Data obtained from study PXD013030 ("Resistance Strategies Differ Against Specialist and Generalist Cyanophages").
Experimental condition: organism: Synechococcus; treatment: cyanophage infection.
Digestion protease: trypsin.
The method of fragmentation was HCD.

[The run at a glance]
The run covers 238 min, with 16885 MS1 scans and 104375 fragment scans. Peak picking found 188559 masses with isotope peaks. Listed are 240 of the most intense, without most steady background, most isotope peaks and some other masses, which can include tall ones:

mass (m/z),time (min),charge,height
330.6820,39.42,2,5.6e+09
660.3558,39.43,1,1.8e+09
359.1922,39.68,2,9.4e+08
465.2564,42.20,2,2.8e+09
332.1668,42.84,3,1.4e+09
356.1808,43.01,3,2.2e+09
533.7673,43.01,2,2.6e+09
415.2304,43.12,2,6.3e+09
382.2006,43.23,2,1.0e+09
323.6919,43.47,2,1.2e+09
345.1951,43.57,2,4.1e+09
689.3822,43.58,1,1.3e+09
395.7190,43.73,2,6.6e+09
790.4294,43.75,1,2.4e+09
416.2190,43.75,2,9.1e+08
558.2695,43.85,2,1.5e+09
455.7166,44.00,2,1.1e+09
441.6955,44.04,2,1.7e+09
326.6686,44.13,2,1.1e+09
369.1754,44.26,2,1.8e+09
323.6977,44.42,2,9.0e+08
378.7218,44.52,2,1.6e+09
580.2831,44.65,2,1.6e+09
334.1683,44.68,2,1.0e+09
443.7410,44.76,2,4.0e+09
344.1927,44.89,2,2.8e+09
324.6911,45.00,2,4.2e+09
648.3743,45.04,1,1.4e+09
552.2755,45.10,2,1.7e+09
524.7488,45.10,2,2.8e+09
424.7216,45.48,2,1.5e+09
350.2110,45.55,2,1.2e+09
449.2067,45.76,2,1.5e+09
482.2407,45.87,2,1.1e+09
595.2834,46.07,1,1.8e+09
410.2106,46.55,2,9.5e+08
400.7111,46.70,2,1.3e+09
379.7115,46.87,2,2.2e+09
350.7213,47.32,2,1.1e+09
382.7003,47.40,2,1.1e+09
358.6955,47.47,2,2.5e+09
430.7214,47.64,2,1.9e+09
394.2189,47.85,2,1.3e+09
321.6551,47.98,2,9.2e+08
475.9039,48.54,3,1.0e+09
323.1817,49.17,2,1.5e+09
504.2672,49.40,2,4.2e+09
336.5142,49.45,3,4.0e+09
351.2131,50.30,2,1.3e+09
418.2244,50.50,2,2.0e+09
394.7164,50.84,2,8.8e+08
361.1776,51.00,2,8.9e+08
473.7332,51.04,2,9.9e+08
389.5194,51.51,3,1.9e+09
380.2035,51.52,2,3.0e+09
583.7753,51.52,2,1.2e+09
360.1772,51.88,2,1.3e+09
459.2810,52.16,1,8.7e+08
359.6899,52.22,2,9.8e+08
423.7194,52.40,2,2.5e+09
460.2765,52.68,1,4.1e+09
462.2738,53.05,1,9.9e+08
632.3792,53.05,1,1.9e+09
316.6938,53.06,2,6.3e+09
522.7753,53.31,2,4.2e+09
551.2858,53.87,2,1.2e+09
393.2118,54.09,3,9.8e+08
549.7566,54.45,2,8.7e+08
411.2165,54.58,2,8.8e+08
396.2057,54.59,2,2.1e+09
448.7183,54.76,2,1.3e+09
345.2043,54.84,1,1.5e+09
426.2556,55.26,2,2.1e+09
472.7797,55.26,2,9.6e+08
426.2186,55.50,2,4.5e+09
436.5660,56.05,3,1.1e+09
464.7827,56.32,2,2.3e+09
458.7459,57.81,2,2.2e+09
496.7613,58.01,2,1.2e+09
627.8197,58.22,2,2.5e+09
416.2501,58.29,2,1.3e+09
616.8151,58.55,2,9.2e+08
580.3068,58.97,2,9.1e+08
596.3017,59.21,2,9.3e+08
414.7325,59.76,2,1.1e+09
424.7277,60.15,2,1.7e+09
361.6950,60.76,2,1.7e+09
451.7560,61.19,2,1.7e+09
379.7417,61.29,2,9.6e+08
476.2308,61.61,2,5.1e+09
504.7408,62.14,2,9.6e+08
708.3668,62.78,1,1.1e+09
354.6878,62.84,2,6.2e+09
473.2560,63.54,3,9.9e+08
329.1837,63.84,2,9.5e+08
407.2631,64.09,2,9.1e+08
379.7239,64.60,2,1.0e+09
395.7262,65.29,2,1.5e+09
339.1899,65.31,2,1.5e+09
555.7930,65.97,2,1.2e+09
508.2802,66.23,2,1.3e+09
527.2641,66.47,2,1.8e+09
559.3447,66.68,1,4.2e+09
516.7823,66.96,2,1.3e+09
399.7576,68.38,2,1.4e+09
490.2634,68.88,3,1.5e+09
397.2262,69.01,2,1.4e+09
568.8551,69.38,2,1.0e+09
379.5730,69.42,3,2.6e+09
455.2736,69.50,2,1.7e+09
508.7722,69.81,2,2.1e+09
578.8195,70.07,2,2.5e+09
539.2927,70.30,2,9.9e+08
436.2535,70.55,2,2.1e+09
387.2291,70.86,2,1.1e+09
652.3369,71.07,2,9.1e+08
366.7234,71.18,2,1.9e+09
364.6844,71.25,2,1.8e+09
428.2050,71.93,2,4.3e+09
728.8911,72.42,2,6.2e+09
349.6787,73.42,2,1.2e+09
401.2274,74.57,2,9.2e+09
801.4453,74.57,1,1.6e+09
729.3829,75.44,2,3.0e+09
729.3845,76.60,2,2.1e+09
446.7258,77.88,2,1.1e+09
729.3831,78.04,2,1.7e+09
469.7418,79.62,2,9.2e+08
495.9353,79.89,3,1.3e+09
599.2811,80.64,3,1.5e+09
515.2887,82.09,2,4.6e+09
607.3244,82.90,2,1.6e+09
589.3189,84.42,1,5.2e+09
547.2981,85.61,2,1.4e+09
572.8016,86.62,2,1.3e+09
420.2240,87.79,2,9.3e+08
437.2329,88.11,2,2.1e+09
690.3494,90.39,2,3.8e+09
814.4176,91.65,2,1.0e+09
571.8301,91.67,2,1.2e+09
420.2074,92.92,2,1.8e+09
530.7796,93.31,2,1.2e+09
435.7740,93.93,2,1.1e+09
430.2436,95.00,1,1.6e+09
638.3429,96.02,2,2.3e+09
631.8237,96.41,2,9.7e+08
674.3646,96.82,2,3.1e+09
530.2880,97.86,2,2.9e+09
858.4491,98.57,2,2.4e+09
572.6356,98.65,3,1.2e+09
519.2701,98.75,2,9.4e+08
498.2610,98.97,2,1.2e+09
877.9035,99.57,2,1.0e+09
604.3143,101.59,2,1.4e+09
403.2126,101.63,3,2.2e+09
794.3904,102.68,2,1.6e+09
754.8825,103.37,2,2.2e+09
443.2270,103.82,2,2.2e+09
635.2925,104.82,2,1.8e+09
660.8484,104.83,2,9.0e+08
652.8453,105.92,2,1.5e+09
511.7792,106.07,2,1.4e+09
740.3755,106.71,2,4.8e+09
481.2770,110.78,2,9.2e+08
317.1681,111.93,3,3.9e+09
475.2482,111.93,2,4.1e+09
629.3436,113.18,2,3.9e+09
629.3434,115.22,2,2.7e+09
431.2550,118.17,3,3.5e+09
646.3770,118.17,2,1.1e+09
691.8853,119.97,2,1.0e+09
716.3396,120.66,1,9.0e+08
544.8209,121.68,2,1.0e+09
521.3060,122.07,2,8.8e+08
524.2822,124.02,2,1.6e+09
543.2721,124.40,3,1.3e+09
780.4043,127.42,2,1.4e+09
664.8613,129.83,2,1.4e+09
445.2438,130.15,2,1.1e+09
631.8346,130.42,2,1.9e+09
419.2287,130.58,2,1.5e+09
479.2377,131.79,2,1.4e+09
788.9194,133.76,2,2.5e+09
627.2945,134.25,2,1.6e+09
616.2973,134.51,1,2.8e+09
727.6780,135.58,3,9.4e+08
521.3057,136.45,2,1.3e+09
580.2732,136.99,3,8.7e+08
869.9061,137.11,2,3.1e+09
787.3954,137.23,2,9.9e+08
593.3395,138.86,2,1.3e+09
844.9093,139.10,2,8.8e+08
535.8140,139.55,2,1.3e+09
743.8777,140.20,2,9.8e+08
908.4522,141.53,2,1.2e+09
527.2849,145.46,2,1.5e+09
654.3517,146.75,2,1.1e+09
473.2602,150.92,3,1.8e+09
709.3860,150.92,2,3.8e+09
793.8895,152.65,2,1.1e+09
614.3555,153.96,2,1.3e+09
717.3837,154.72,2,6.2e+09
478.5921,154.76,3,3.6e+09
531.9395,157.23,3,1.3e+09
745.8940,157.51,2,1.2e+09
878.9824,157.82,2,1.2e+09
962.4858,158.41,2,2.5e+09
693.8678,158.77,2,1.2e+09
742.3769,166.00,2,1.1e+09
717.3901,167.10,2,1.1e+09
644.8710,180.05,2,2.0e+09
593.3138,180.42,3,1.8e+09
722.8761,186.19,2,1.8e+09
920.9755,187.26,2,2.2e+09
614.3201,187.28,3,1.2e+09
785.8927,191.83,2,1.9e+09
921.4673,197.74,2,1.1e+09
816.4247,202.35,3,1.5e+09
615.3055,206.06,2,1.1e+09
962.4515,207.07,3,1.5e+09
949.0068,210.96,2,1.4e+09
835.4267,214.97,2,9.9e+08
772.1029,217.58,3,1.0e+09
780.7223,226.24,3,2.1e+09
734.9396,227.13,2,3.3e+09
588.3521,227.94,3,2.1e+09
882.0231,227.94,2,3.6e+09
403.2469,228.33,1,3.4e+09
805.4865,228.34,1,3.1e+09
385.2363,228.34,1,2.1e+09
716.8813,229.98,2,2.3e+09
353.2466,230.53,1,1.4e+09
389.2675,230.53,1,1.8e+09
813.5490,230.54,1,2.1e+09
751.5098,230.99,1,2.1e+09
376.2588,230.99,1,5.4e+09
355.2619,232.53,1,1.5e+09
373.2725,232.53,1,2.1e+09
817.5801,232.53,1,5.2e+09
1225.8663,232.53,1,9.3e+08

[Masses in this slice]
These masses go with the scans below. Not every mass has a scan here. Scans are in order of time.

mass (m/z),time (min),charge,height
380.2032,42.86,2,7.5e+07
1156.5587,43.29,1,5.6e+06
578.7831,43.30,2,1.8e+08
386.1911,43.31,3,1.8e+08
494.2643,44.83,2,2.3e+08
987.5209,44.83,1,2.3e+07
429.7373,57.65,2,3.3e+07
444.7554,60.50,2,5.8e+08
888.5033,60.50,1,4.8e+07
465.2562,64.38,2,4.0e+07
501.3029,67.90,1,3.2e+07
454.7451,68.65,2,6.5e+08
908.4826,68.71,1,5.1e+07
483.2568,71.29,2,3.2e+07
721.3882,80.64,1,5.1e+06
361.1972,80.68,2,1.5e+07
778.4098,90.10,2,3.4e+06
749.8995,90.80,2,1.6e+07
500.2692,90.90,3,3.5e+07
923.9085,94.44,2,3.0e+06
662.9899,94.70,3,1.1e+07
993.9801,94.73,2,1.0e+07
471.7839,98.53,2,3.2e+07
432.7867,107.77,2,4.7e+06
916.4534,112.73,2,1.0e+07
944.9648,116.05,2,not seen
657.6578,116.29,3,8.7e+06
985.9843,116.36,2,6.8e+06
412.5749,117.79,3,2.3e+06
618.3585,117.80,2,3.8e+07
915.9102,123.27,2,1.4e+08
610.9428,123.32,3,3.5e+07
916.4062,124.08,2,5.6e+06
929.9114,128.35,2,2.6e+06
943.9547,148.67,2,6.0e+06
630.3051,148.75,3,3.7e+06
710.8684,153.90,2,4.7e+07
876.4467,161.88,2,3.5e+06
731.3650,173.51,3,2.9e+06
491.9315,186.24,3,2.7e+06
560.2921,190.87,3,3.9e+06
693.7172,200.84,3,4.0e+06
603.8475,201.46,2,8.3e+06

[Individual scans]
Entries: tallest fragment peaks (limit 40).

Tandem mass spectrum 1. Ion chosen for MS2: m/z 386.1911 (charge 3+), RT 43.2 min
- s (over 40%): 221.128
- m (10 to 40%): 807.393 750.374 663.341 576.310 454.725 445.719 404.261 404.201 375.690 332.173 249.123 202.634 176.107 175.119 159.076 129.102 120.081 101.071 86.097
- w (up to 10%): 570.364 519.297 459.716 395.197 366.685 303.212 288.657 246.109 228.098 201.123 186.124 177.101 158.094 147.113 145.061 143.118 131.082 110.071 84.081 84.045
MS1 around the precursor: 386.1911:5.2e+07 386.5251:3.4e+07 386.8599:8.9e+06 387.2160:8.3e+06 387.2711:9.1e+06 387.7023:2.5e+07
Peak annotations:
175.119	y1 +R
303.212	y2 +K
404.261	y3 +T
202.634	y3++
576.310	y5 +GD
288.657	y5++
663.341	y6 +S
332.173	y6++
750.374	y7 +S
375.690	y7++
807.393	y8 +G
404.201	y8++
454.725	y9++ +T
249.123	b2 +TF
158.094	y1-NH3
366.685	y7-H2O++
395.197	y8-H2O++
445.719	y9-H2O++
221.128	a2
131.082	int. TG-CO
145.061	int. GS
159.076	int. TG
228.098	int. TGS-H2O
246.109	int. TGS
84.081	K-NH3 immonium
120.081	F immonium
Top hit: TFTGSSGDTKR
Confidence: high, 99%

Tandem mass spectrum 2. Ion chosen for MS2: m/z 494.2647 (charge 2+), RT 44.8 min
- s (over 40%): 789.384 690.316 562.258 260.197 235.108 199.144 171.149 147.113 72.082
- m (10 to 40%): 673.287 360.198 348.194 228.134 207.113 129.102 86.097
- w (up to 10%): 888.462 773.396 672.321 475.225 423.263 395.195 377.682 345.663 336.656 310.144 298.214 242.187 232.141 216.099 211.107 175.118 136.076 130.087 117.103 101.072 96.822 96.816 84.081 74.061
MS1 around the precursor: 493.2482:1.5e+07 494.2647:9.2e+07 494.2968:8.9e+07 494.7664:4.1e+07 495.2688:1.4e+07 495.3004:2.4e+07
Peak annotations:
175.118	y1 +R
232.141	y2 +G
360.198	y3 +Q
475.225	y4 +D
562.258	y5 +S
690.316	y6 +Q
345.663	y6++
789.384	y7 +V
395.195	y7++
888.462	y8 +V
199.144	b2 +VV
298.214	b3 +V
673.287	y6-NH3
336.656	y6-H2O++
171.149	a2
216.099	int. QS
228.134	int. VQ
72.082	V immonium
101.072	Q immonium
Top hit: VVVQSDQGR
Confidence: high, 99%

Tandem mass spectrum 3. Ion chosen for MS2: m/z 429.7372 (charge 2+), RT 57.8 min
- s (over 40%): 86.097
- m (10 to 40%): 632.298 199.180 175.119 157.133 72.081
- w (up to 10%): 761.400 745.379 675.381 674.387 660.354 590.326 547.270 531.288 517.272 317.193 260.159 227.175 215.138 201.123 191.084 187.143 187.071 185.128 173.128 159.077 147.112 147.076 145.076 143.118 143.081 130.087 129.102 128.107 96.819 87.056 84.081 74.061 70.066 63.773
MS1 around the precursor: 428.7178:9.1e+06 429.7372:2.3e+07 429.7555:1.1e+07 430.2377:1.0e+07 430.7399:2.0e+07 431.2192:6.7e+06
Peak annotations:
175.119	y1 +R
517.272	y4 +QVD
632.298	y5 +D
745.379	y6 +I
227.175	b2 +LI
199.180	a2
72.081	V immonium
86.097	L/I immonium
Top hit: LIDQVDR
Confidence: fairly high, 95%

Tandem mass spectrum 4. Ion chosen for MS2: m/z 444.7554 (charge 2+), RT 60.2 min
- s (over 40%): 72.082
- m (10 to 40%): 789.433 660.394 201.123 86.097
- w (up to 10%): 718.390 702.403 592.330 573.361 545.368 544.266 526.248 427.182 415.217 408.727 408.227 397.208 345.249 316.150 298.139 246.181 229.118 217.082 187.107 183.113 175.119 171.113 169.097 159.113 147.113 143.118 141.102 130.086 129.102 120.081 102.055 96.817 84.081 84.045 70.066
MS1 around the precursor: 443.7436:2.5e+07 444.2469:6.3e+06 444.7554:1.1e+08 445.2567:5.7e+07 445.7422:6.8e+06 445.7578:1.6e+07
Peak annotations:
147.113	y1 +K
246.181	y2 +V
345.249	y3 +V
573.361	y5 +VE
702.403	y6 +E
789.433	y7 +S
187.107	b2 +VS
316.150	b3 +E
415.217	b4 +V
544.266	b5 +E
129.102	y1-H2O
130.086	y1-NH3
169.097	b2-H2O
298.139	b3-H2O
397.208	b4-H2O
526.248	b5-H2O
159.113	a2
201.123	int. EV-CO
217.082	int. SE
229.118	int. EV
72.082	V immonium
84.045	E-H2O immonium
84.081	K-NH3 immonium
102.055	E immonium
Top hit: VSEVEVVK
Confidence: high, 99%

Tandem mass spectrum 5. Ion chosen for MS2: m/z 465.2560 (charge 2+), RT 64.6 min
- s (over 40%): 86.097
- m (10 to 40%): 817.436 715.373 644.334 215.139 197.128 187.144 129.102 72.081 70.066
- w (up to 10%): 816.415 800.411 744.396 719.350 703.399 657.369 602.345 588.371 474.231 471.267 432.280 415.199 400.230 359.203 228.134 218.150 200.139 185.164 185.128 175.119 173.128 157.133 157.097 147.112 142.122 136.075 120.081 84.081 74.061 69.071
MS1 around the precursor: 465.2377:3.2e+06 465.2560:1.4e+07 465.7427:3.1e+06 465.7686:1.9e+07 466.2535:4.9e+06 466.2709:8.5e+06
Peak annotations:
175.119	y1 +R
359.203	y3 +SP
474.231	y4 +D
644.334	y6 +GL
715.373	y7 +A
816.415	y8 +T
215.139	b2 +LT
197.128	b2-H2O
187.144	a2
70.066	P immonium
74.061	T immonium
86.097	L/I immonium
Top hit: LTAGLDSPR
Confidence: high, 99%

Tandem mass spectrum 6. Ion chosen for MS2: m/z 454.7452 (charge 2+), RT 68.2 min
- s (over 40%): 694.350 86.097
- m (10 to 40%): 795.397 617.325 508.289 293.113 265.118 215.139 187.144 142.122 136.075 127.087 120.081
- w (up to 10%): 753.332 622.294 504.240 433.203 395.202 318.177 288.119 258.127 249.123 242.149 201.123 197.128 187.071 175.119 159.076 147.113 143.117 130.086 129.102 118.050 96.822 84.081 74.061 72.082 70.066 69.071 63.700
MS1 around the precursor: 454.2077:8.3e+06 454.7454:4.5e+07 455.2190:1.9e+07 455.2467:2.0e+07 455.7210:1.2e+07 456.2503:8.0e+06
Peak annotations:
175.119	y1 +R
395.202	y3 +YG
508.289	y4 +L
694.350	y6 +GE
795.397	y7 +T
215.139	b2 +IT
197.128	b2-H2O
187.144	a2
159.076	int. TG
187.071	int. GE
288.119	int. TGE
74.061	T immonium
86.097	L/I immonium
136.075	Y immonium
Top hit: ITGELYGR
Confidence: high, 99%

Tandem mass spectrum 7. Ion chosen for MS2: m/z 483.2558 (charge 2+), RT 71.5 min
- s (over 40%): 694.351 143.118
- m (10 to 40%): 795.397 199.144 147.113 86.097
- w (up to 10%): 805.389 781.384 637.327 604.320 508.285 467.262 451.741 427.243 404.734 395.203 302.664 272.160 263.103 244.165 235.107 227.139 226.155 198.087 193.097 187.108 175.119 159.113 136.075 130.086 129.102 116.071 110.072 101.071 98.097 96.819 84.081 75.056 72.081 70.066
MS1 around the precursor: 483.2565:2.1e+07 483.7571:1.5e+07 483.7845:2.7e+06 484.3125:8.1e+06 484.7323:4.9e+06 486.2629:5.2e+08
Relative to scan 6, the neutral mass is about 57.02 Da heavier. Shared peaks include scan 6's y1, y3, y4, y6 and y7. Moved by the same mass: scan 6's b2 to 272.160.
Peak annotations:
175.119	y1 +R
395.203	y3 +YG
508.285	y4 +L
637.327	y5 +E
694.351	y6 +G
795.397	y7 +T
272.160	b2 +(cam)-IT
143.118	a1
244.165	a2
86.097	L/I immonium
136.075	Y immonium
Top hit: (cam)-ITGELYGR
Confidence: fairly high, 85%
Runners-up: anything else, very low, 15%

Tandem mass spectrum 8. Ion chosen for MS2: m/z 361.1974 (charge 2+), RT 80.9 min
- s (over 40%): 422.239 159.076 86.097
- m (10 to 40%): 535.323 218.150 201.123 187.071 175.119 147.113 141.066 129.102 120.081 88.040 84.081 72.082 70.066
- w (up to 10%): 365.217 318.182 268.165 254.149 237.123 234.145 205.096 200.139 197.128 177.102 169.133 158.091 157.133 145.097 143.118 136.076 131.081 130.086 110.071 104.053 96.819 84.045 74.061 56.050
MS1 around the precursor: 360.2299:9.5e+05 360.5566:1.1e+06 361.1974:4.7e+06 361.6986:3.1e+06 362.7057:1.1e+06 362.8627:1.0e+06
Peak annotations:
147.113	y1 +K
218.150	y2 +A
365.217	y3 +F
422.239	y4 +G
535.323	y5 +L
268.165	y5++
187.071	b2 +DA
129.102	y1-H2O
130.086	y1-NH3
200.139	y2-H2O
201.123	y2-NH3
88.040	a1
159.076	a2
177.102	int. GF-CO
205.096	int. GF
318.182	int. LGF
84.081	K-NH3 immonium
86.097	L/I immonium
120.081	F immonium
Top hit: DALGFAK
Confidence: high, 99%

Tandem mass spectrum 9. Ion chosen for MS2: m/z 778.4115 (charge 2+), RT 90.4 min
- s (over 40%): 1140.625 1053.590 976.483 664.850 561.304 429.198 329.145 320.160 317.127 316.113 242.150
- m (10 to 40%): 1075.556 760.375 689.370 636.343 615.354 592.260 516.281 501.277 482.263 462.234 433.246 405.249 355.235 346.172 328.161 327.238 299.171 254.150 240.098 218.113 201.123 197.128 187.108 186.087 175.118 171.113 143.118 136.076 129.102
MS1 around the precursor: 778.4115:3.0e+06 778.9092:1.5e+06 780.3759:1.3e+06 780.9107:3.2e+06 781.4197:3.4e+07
Peak annotations:
1053.590	y9
1140.625	y10 +S
186.087	b2 +NA
317.127	b3 +M
129.102	y1-H2O
Top hit: NAMVSPVLEPDAK(cam)K
Confidence: very low, 25%
Runners-up: NAMVSPVLEPD(cam)AKK, very low, 10%; anything else, medium, 65%
Too few site-determining ions to place the modification firmly.

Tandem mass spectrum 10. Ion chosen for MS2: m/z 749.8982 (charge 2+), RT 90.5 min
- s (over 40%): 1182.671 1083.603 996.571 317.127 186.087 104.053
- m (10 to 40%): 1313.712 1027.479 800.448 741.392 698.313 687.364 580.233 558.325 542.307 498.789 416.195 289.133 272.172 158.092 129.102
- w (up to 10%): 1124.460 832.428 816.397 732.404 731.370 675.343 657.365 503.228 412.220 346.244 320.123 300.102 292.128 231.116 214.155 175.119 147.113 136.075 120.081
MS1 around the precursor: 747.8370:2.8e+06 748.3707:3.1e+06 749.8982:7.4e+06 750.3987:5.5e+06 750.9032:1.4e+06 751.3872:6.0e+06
Peak annotations:
147.113	y1 +K
346.244	y3 +AK
558.325	y5 +PD
687.364	y6 +E
800.448	y7 +L
996.571	y9 +PV
498.789	y9++
1083.603	y10 +S
542.307	y10++
1182.671	y11 +V
1313.712	y12 +M
657.365	y12++
186.087	b2 +NA
317.127	b3 +M
416.195	b4 +V
503.228	b5 +S
129.102	y1-H2O
300.102	b3-NH3
158.092	a2
289.133	a3
741.392	precursor-NH3++
231.116	int. MV
412.220	int. PDAK
104.053	M immonium
Top hit: NAMVSPVLEPDAKK
Confidence: high, 99%

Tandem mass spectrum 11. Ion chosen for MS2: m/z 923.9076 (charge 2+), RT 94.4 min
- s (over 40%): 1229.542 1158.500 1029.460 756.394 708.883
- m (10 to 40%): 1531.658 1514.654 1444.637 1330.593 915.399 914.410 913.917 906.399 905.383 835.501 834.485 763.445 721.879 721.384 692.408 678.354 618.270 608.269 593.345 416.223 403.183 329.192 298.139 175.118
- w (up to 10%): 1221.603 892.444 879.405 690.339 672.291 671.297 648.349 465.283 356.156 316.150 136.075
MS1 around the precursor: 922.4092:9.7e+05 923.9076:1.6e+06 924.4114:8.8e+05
Peak annotations: no ion series assigned
Top hit: unknown

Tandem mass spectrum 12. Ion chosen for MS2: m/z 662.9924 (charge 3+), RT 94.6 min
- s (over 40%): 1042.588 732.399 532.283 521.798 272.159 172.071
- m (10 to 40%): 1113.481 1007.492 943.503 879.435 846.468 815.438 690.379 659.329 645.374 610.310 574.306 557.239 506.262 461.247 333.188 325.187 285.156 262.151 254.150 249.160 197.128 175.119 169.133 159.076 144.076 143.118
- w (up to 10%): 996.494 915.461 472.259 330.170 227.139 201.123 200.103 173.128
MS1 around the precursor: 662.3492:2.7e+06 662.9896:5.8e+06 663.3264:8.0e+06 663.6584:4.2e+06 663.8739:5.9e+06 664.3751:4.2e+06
Peak annotations:
175.119	y1 +R
262.151	y2 +S
333.188	y3 +A
461.247	y4 +Q
532.283	y5 +A
732.399	y7 +SL
879.435	y8 +M(ox)
1007.492	y9 +Q
159.076	b2 +SA
272.159	b3 +I
815.438	y8-CH4SO
254.150	b3-H2O
Top hit: SAIYTTTNQQM(ox)SLAQASR
Confidence: high, 99%

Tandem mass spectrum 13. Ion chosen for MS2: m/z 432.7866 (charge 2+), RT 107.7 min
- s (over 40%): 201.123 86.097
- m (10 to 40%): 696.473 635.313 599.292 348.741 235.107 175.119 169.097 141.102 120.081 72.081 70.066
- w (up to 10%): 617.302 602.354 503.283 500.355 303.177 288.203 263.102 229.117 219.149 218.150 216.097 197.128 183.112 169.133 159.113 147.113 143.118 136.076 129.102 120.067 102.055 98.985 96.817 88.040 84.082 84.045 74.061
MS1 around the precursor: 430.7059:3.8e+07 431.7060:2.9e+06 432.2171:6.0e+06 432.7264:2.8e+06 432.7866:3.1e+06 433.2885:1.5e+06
Peak annotations: no ion series assigned
Top hit: none found

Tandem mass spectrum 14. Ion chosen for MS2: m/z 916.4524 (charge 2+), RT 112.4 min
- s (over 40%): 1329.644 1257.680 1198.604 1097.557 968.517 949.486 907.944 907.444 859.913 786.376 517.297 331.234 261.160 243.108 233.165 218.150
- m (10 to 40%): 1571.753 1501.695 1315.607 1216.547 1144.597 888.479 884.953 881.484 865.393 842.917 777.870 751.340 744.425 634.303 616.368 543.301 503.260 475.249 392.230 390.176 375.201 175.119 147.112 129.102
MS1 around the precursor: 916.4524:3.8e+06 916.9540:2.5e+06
Peak annotations:
147.112	y1 +K
218.150	y2 +A
331.234	y3 +L
517.297	y5 +GE
616.368	y6 +V
744.425	y7 +Q
881.484	y8 +H
968.517	y9 +S
1097.557	y10 +E
1198.604	y11 +T
1329.644	y12 +M
1571.753	y14 +NQ
786.376	y14++
859.913	y15++ +F
261.160	b2 +IF
375.201	b3 +N
503.260	b4 +Q
634.303	b5 +M
1216.547	b10
1315.607	b11 +V
751.340	b13++ +GE
129.102	y1-H2O
777.870	y14-NH3++
233.165	a2
907.444	precursor-H2O++
907.944	precursor-NH3++
243.108	int. NQ
390.176	int. FNQ
Top hit: IFNQMTESHQVGELAK
Confidence: high, 99%

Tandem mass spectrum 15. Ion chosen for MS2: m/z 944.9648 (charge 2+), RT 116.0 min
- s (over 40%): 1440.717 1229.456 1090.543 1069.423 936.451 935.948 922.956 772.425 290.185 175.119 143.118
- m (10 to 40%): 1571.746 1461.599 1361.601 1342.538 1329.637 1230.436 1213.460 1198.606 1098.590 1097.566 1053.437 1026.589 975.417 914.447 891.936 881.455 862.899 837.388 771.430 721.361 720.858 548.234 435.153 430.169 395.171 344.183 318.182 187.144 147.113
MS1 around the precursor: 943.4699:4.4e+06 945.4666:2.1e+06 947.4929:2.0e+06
Peak annotations:
147.113	y1 +K
1097.566	y10
1198.606	y11 +T
1329.637	y12 +M
1571.746	y14 +NQ
318.182	b2 +(cam)-IF
862.899	b15-H2O++
143.118	a1
290.185	a2
936.451	precursor-NH3++
Top hit: (cam)-IFNQMTESHQVGELAK
Confidence: very low, 30%
Runners-up: anything else, medium, 70%

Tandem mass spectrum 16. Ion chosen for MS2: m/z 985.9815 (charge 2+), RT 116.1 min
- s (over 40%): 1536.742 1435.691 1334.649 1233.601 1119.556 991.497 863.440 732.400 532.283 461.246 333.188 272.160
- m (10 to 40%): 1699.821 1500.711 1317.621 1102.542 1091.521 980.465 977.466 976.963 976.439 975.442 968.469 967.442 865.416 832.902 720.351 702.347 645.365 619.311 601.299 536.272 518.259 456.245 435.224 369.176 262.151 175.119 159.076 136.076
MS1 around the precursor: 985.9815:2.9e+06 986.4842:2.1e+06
Relative to scan 12, the neutral mass is about 16.01 Da lighter. The peaks in common include scan 12's b2, b3, y1, y2, y3, y4, y5 and y7. Shifted by that mass: that scan's y8 to 863.440, y9 to 991.497.
Peak annotations:
175.119	y1 +R
262.151	y2 +S
333.188	y3 +A
461.246	y4 +Q
532.283	y5 +A
645.365	y6 +L
732.400	y7 +S
863.440	y8 +M
991.497	y9 +Q
1119.556	y10 +Q
1233.601	y11 +N
1334.649	y12 +T
1435.691	y13 +T
1536.742	y14 +T
159.076	b2 +SA
272.160	b3 +I
435.224	b4 +Y
536.272	b5 +T
980.465	b9
1317.621	y12-NH3
518.259	b5-H2O
619.311	b6-H2O
720.351	b7-H2O
977.466	precursor-NH3++
136.076	Y immonium
Top hit: SAIYTTTNQQMSLAQASR
Confidence: high, 99%

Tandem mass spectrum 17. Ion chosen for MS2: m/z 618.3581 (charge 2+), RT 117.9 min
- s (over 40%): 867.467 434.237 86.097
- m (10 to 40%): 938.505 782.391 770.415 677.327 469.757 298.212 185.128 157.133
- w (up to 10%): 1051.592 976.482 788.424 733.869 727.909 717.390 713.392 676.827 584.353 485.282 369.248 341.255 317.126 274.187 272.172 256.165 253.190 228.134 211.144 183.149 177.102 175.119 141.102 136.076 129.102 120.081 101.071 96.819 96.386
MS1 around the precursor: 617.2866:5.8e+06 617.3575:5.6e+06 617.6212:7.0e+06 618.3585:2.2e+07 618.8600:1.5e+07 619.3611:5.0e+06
Peak annotations:
175.119	y1 +R
272.172	y2 +P
485.282	y4 +VN
584.353	y5 +V
713.392	y6 +E
770.415	y7 +G
867.467	y8 +P
434.237	y8++
938.505	y9 +A
469.757	y9++
1051.592	y10 +I
185.128	b2 +LA
298.212	b3 +I
369.248	b4 +A
157.133	a2
341.255	a4
256.165	int. AIA
86.097	L/I immonium
Top hit: LAIAPGEVVNPR
Confidence: high, 99%

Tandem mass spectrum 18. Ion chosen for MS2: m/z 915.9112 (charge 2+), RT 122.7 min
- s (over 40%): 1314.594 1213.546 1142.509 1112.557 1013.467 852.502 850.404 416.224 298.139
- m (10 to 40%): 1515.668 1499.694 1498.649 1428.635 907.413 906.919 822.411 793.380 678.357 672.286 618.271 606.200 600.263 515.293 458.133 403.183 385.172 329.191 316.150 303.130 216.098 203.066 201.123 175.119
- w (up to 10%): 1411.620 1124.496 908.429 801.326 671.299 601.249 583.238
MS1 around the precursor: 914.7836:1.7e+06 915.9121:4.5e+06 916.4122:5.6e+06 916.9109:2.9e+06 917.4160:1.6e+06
Peak annotations:
175.119	y1 +R
329.191	y3 +GP
416.224	y4 +S
515.293	y5 +V
678.357	y6 +Y
793.380	y7 +D
850.404	y8 +G
1013.467	y9 +Y
1142.509	y10 +E
1213.546	y11 +A
1314.594	y12 +T
1428.635	y13 +N
1515.668	y14 +S
203.066	b2 +DS
316.150	b3 +I
403.183	b4 +S
618.271	b6 +NT
1124.496	y10-H2O
1411.620	y13-NH3
1498.649	y14-NH3
298.139	b3-H2O
385.172	b4-H2O
600.263	b6-H2O
601.249	b6-NH3
671.299	b7-H2O
672.286	b7-NH3
801.326	b8-NH3
201.123	int. SI
216.098	int. NT
303.130	int. SNT
Top hit: DSISNTAEYGDYVSGPR
Confidence: high, 99%

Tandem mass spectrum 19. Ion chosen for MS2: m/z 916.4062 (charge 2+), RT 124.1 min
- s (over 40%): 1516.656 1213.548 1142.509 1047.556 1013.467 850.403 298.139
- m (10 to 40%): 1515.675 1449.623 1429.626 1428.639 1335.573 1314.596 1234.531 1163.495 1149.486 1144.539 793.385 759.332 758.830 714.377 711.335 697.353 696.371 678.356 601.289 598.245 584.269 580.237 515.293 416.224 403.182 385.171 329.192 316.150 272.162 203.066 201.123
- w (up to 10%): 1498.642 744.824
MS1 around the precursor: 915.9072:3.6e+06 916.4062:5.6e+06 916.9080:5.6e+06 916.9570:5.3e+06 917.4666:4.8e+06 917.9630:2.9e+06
Against scan 18, this peptide measures about 0.99 Da heavier. The peaks in common include scan 18's y5, y6, y7, y8, y9, y10, y11 and y12. Shifted by that mass: that scan's y13 to 1429.626, y14 to 1516.656.
Peak annotations:
329.192	y3 +GPR
416.224	y4 +S
515.293	y5 +V
678.356	y6 +Y
793.385	y7 +D
850.403	y8 +G
1013.467	y9 +Y
1142.509	y10 +E
1213.548	y11 +A
1314.596	y12 +T
1429.626	y13 +N(deam)
1516.656	y14 +S
758.830	y14++
203.066	b2 +DS
316.150	b3 +I
403.182	b4 +S
1498.642	y14-H2O
298.139	b3-H2O
385.171	b4-H2O
201.123	int. SI
759.332	y14++ isotope
Top hit: DSISN(deam)TAEYGDYVSGPR
Confidence: fairly high, 90%
Runners-up: DSISNTAEYGDYVSGPR isolated at M+1, very low, 10%
A deamidated peptide is hard to tell from a heavier isotope of the unmodified one.

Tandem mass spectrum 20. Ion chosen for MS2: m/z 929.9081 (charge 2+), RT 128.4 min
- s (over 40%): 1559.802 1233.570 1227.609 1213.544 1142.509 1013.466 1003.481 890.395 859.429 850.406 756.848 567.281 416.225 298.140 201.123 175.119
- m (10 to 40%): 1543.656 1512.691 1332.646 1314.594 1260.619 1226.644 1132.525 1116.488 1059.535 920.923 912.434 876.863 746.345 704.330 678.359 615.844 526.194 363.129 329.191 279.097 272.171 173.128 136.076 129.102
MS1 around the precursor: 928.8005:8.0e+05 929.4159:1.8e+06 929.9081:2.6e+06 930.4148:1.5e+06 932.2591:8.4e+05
Against scan 18, the neutral mass is about 27.99 Da heavier. The peaks in common include scan 18's y3, y4, y6, y8, y9, y10, y11 and y12. Moved by the same mass: scan 18's y14 to 1543.656.
Peak annotations:
175.119	y1 +R
272.171	y2 +P
329.191	y3 +G
416.225	y4 +S
678.359	y6 +YV
850.406	y8 +GD
1013.466	y9 +Y
1142.509	y10 +E
1213.544	y11 +A
1314.594	y12 +T
1543.656	y14 +S(fo)N
298.140	b3-H2O
136.076	Y immonium
Top hit: DSIS(fo)NTAEYGDYVSGPR
Confidence: fairly high, 85%
Runners-up: anything else, very low, 15%

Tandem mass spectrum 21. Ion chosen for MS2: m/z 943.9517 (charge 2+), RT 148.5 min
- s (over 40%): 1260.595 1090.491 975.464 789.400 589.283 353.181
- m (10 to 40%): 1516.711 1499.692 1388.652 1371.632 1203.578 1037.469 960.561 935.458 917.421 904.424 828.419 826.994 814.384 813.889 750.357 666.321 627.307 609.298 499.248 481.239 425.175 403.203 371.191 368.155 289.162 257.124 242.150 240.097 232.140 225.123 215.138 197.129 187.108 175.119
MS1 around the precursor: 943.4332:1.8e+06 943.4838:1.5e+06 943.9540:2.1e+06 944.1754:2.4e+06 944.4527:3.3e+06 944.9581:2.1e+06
Peak annotations:
175.119	y1 +R
289.162	y2 +N
403.203	y3 +N
589.283	y4 +W
789.400	y6 +SI
904.424	y7 +D
975.464	y8 +A
1090.491	y9 +D
1203.578	y10 +L
1260.595	y11 +G
1388.652	y12 +Q
1516.711	y13 +Q
371.191	b3 +ELQ
499.248	b4 +Q
627.307	b5 +Q
1371.632	y12-NH3
1499.692	y13-NH3
813.889	y14-H2O++
225.123	b2-H2O
353.181	b3-H2O
481.239	b4-H2O
609.298	b5-H2O
666.321	b6-H2O
215.138	a2
242.150	int. LQ
257.124	int. QQ
814.384	y14-H2O++ isotope
Top hit: ELQQQGLDADSIWNNR
Confidence: high, 99%

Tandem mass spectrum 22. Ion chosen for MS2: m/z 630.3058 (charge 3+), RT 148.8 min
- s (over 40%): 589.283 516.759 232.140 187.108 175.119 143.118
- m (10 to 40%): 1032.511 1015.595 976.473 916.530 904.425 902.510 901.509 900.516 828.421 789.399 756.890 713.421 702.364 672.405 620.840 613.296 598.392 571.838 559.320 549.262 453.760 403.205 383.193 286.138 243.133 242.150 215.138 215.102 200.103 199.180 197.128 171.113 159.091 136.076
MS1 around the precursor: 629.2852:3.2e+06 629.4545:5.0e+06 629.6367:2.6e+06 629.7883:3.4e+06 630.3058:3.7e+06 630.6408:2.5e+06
Peak annotations:
175.119	y1 +R
403.205	y3 +NN
589.283	y4 +W
702.364	y5 +I
789.399	y6 +S
904.425	y7 +D
243.133	b2 +EL
215.138	a2
286.138	int. GLD
159.091	W immonium
Top hit: ELQQQGLDADSIWNNR isolated at M+2
Confidence: fairly high, 90%

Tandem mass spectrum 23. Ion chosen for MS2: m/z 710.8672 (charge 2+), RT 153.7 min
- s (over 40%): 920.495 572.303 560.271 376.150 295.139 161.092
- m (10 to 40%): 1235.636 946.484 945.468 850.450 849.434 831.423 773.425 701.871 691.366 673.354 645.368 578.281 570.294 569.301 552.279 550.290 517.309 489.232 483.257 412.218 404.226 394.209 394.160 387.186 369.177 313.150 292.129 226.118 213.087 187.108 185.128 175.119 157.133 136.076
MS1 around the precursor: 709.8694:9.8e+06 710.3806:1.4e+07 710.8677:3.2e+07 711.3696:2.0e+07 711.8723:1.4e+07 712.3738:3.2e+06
Peak annotations:
161.092	y2 +AA
572.303	y7
673.354	y8 +T
394.160	b3 +ETY
578.281	b5 +LA
691.366	b6 +L
849.434	b8 +GT
946.484	b9 +P
213.087	b2-H2O
376.150	b3-H2O
489.232	b4-H2O
560.271	b5-H2O
831.423	b8-H2O
550.290	a5
157.133	int. LA-CO
185.128	int. LA
187.108	int. SV
226.118	int. PGA
313.150	int. GTPG
412.218	int. PGASV
483.257	int. PGASVA
136.076	Y immonium
Top hit: ETYLALGTPGASVAA
Confidence: high, 99%

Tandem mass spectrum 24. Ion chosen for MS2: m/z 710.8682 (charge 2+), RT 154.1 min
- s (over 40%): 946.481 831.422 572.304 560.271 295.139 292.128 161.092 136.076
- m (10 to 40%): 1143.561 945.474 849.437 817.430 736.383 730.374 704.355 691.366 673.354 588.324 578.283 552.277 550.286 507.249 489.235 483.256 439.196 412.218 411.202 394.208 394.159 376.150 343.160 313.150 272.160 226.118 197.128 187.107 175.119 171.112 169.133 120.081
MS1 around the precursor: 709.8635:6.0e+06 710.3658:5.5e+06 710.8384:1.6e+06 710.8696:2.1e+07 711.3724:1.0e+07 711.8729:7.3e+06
Same precursor as scan 23 and at about the same time. Shared peaks include that scan's b3, b5, b6, b8, b9, y2, y7 and y8.
Peak annotations:
161.092	y2 +AA
572.304	y7
673.354	y8 +T
730.374	y9 +G
394.159	b3 +ETY
507.249	b4 +L
578.283	b5 +A
691.366	b6 +L
849.437	b8 +GT
946.481	b9 +P
376.150	b3-H2O
489.235	b4-H2O
560.271	b5-H2O
831.422	b8-H2O
1143.561	b12-H2O
550.286	a5
171.112	int. LG
187.107	int. SV
226.118	int. PGA
272.160	int. LGT
313.150	int. GTPG
412.218	int. PGASV
483.256	int. PGASVA
136.076	Y immonium
Top hit: ETYLALGTPGASVAA
Confidence: high, 99%

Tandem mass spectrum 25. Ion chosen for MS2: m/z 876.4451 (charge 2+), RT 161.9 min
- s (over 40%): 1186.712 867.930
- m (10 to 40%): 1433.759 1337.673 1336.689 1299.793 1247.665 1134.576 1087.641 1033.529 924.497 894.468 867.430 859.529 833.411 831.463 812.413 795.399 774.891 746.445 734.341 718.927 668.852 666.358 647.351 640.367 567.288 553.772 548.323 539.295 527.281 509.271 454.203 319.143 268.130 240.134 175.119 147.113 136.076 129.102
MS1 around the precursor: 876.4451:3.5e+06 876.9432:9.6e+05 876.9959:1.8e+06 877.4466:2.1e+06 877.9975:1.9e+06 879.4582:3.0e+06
Peak annotations:
175.119	y1 +R
548.323	y4 +PIY
924.497	y7 +FQT
812.413	y14++
539.295	y9-NH3++
867.430	precursor-H2O++
867.930	precursor-NH3++
136.076	Y immonium
Top hit: (cam)-APAVM(ox)DGLFQTPIYR
Confidence: very low, 25%
Runners-up: APAVM(ox)D(cam)GLFQTPIYR, very low, 5%; anything else, medium, 70%
Too few site-determining ions to place the modification firmly.

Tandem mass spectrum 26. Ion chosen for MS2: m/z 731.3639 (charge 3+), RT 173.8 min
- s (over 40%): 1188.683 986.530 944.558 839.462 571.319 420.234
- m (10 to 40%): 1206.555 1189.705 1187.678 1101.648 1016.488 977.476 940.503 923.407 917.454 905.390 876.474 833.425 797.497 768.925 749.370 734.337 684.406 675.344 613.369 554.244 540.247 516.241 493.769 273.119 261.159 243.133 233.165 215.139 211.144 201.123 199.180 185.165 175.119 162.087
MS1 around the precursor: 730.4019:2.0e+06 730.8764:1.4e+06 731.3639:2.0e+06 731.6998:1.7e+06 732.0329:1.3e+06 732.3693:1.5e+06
Peak annotations:
175.119	y1 +R
613.369	y5
839.462	y7 +PE
420.234	y7++
986.530	y8 +F
493.769	y8++
554.244	b10++
1206.555	b11 +V
Top hit: APADQPHENFVFPEEVLPR
Confidence: fairly high, 90%

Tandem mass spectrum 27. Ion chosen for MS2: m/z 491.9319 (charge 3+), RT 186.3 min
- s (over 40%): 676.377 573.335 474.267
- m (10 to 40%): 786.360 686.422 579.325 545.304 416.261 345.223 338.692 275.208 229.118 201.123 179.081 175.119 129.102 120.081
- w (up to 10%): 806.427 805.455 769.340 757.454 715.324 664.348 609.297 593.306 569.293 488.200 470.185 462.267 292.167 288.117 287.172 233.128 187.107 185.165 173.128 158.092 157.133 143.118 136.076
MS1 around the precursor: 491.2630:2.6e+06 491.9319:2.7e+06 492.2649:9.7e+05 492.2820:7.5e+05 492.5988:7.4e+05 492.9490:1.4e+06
Peak annotations:
175.119	y1 +R
345.223	y3 +AV
474.267	y4 +E
573.335	y5 +V
287.172	y5++
686.422	y6 +I
757.454	y7 +A
229.118	b2 +LD
488.200	b5 +DGS
715.324	b7 +LN
786.360	b8 +A
158.092	y1-NH3
470.185	b5-H2O
769.340	b8-NH3
201.123	a2
Top hit: LDDGSLNAIVEAVR isolated at M+2
Confidence: high, 99%

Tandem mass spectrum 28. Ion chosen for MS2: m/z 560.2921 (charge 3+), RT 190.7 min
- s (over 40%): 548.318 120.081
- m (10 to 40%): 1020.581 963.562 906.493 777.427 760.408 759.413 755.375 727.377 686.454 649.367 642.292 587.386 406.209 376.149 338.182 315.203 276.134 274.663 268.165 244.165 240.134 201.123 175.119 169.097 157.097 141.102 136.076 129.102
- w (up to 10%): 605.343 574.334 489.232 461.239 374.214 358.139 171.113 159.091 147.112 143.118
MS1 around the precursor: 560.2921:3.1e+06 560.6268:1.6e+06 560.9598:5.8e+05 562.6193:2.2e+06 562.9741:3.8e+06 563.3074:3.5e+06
Peak annotations:
175.119	y1 +R
338.182	y2 +Y
548.318	y4 +PI
274.663	y4++
649.367	y5 +T
777.427	y6 +Q
169.097	b2 +AP
240.134	b3 +A
642.292	b7
755.375	b8 +L
759.413	y6-H2O
141.102	a2
727.377	a8
143.118	int. AV-CO
171.113	int. AV
268.165	int. PAV
276.134	int. FQ
120.081	F immonium
136.076	Y immonium
Top hit: APAVMDGLFQTPIYR
Confidence: high, 99%

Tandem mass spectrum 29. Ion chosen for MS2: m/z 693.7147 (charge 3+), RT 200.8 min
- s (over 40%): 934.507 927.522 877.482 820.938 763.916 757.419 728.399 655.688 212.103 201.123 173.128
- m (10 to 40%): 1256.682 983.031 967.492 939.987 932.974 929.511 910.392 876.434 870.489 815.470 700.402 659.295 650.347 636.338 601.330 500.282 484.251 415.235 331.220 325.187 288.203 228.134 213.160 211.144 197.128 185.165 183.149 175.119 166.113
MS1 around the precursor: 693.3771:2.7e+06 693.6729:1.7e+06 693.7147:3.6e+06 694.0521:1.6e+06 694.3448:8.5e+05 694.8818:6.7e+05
Peak annotations:
175.119	y1 +R
331.220	y2 +R
166.113	y2++
636.338	y11++
728.399	y13++ +AL
763.916	y14++ +A
820.938	y15++ +N
877.482	y16++ +L
934.507	y17++ +N
983.031	y18++ +P
655.688	y18+++
211.144	b2 +LP
325.187	b3 +N
183.149	a2
212.103	int. PN
228.134	int. NL
Top hit: LPNLNAALGVAQLEDLDRR isolated at M+1
Confidence: high, 99%

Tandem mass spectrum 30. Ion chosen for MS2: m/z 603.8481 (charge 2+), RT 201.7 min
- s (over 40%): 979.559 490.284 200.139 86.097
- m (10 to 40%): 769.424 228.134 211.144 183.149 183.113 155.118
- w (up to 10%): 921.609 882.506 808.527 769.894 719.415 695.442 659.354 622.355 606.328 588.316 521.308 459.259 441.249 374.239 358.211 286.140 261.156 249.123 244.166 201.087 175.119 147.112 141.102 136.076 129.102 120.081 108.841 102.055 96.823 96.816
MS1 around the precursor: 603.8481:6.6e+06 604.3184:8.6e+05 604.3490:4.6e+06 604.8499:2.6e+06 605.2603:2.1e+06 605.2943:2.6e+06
Peak annotations:
147.112	y1 +K
261.156	y2 +N
374.239	y3 +I
521.308	y4 +F
622.355	y5 +T
769.424	y6 +F
882.506	y7 +I
979.559	y8 +P
490.284	y8++
228.134	b2 +NI
129.102	y1-H2O
200.139	a2
183.149	int. IP-CO
211.144	int. IP
249.123	int. FT
358.211	int. PIF
459.259	int. PIFT
606.328	int. PIFTF
719.415	int. PIFTFI
86.097	L/I immonium
120.081	F immonium
Top hit: NIPIFTFINK
Confidence: high, 99%

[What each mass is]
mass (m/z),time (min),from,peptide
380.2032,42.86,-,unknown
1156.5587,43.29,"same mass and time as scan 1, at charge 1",TFTGSSGDTKR
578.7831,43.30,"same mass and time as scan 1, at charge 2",TFTGSSGDTKR
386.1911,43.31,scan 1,TFTGSSGDTKR
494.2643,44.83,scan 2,VVVQSDQGR
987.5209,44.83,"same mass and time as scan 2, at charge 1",VVVQSDQGR
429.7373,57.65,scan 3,LIDQVDR
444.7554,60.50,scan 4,VSEVEVVK
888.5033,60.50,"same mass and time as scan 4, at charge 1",VSEVEVVK
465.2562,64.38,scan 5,LTAGLDSPR
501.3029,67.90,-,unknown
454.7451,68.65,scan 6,ITGELYGR
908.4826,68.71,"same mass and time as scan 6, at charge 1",ITGELYGR
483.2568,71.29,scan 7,(cam)-ITGELYGR
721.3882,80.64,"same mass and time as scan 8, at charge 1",DALGFAK
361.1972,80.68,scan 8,DALGFAK
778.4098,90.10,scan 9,NAMVSPVLEPDAK(cam)K (only a guess)
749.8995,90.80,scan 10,NAMVSPVLEPDAKK
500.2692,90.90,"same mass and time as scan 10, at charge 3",NAMVSPVLEPDAKK
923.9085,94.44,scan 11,unknown
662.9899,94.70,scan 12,SAIYTTTNQQM(ox)SLAQASR
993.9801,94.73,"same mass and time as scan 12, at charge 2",SAIYTTTNQQM(ox)SLAQASR
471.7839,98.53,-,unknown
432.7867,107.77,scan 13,unknown
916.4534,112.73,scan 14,IFNQMTESHQVGELAK
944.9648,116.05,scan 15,(cam)-IFNQMTESHQVGELAK (only a guess)
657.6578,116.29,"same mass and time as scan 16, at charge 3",SAIYTTTNQQMSLAQASR
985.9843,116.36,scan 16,SAIYTTTNQQMSLAQASR
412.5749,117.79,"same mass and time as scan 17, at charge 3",LAIAPGEVVNPR
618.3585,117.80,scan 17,LAIAPGEVVNPR
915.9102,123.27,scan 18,DSISNTAEYGDYVSGPR
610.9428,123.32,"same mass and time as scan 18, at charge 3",DSISNTAEYGDYVSGPR
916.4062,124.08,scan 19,DSISN(deam)TAEYGDYVSGPR
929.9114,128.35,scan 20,DSIS(fo)NTAEYGDYVSGPR
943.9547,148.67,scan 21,ELQQQGLDADSIWNNR
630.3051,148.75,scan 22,ELQQQGLDADSIWNNR isolated at M+2
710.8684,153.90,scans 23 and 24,ETYLALGTPGASVAA
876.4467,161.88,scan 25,(cam)-APAVM(ox)DGLFQTPIYR (only a guess)
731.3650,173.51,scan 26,APADQPHENFVFPEEVLPR
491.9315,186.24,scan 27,LDDGSLNAIVEAVR isolated at M+2
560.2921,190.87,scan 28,APAVMDGLFQTPIYR
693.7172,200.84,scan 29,LPNLNAALGVAQLEDLDRR isolated at M+1
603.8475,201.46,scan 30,NIPIFTFINK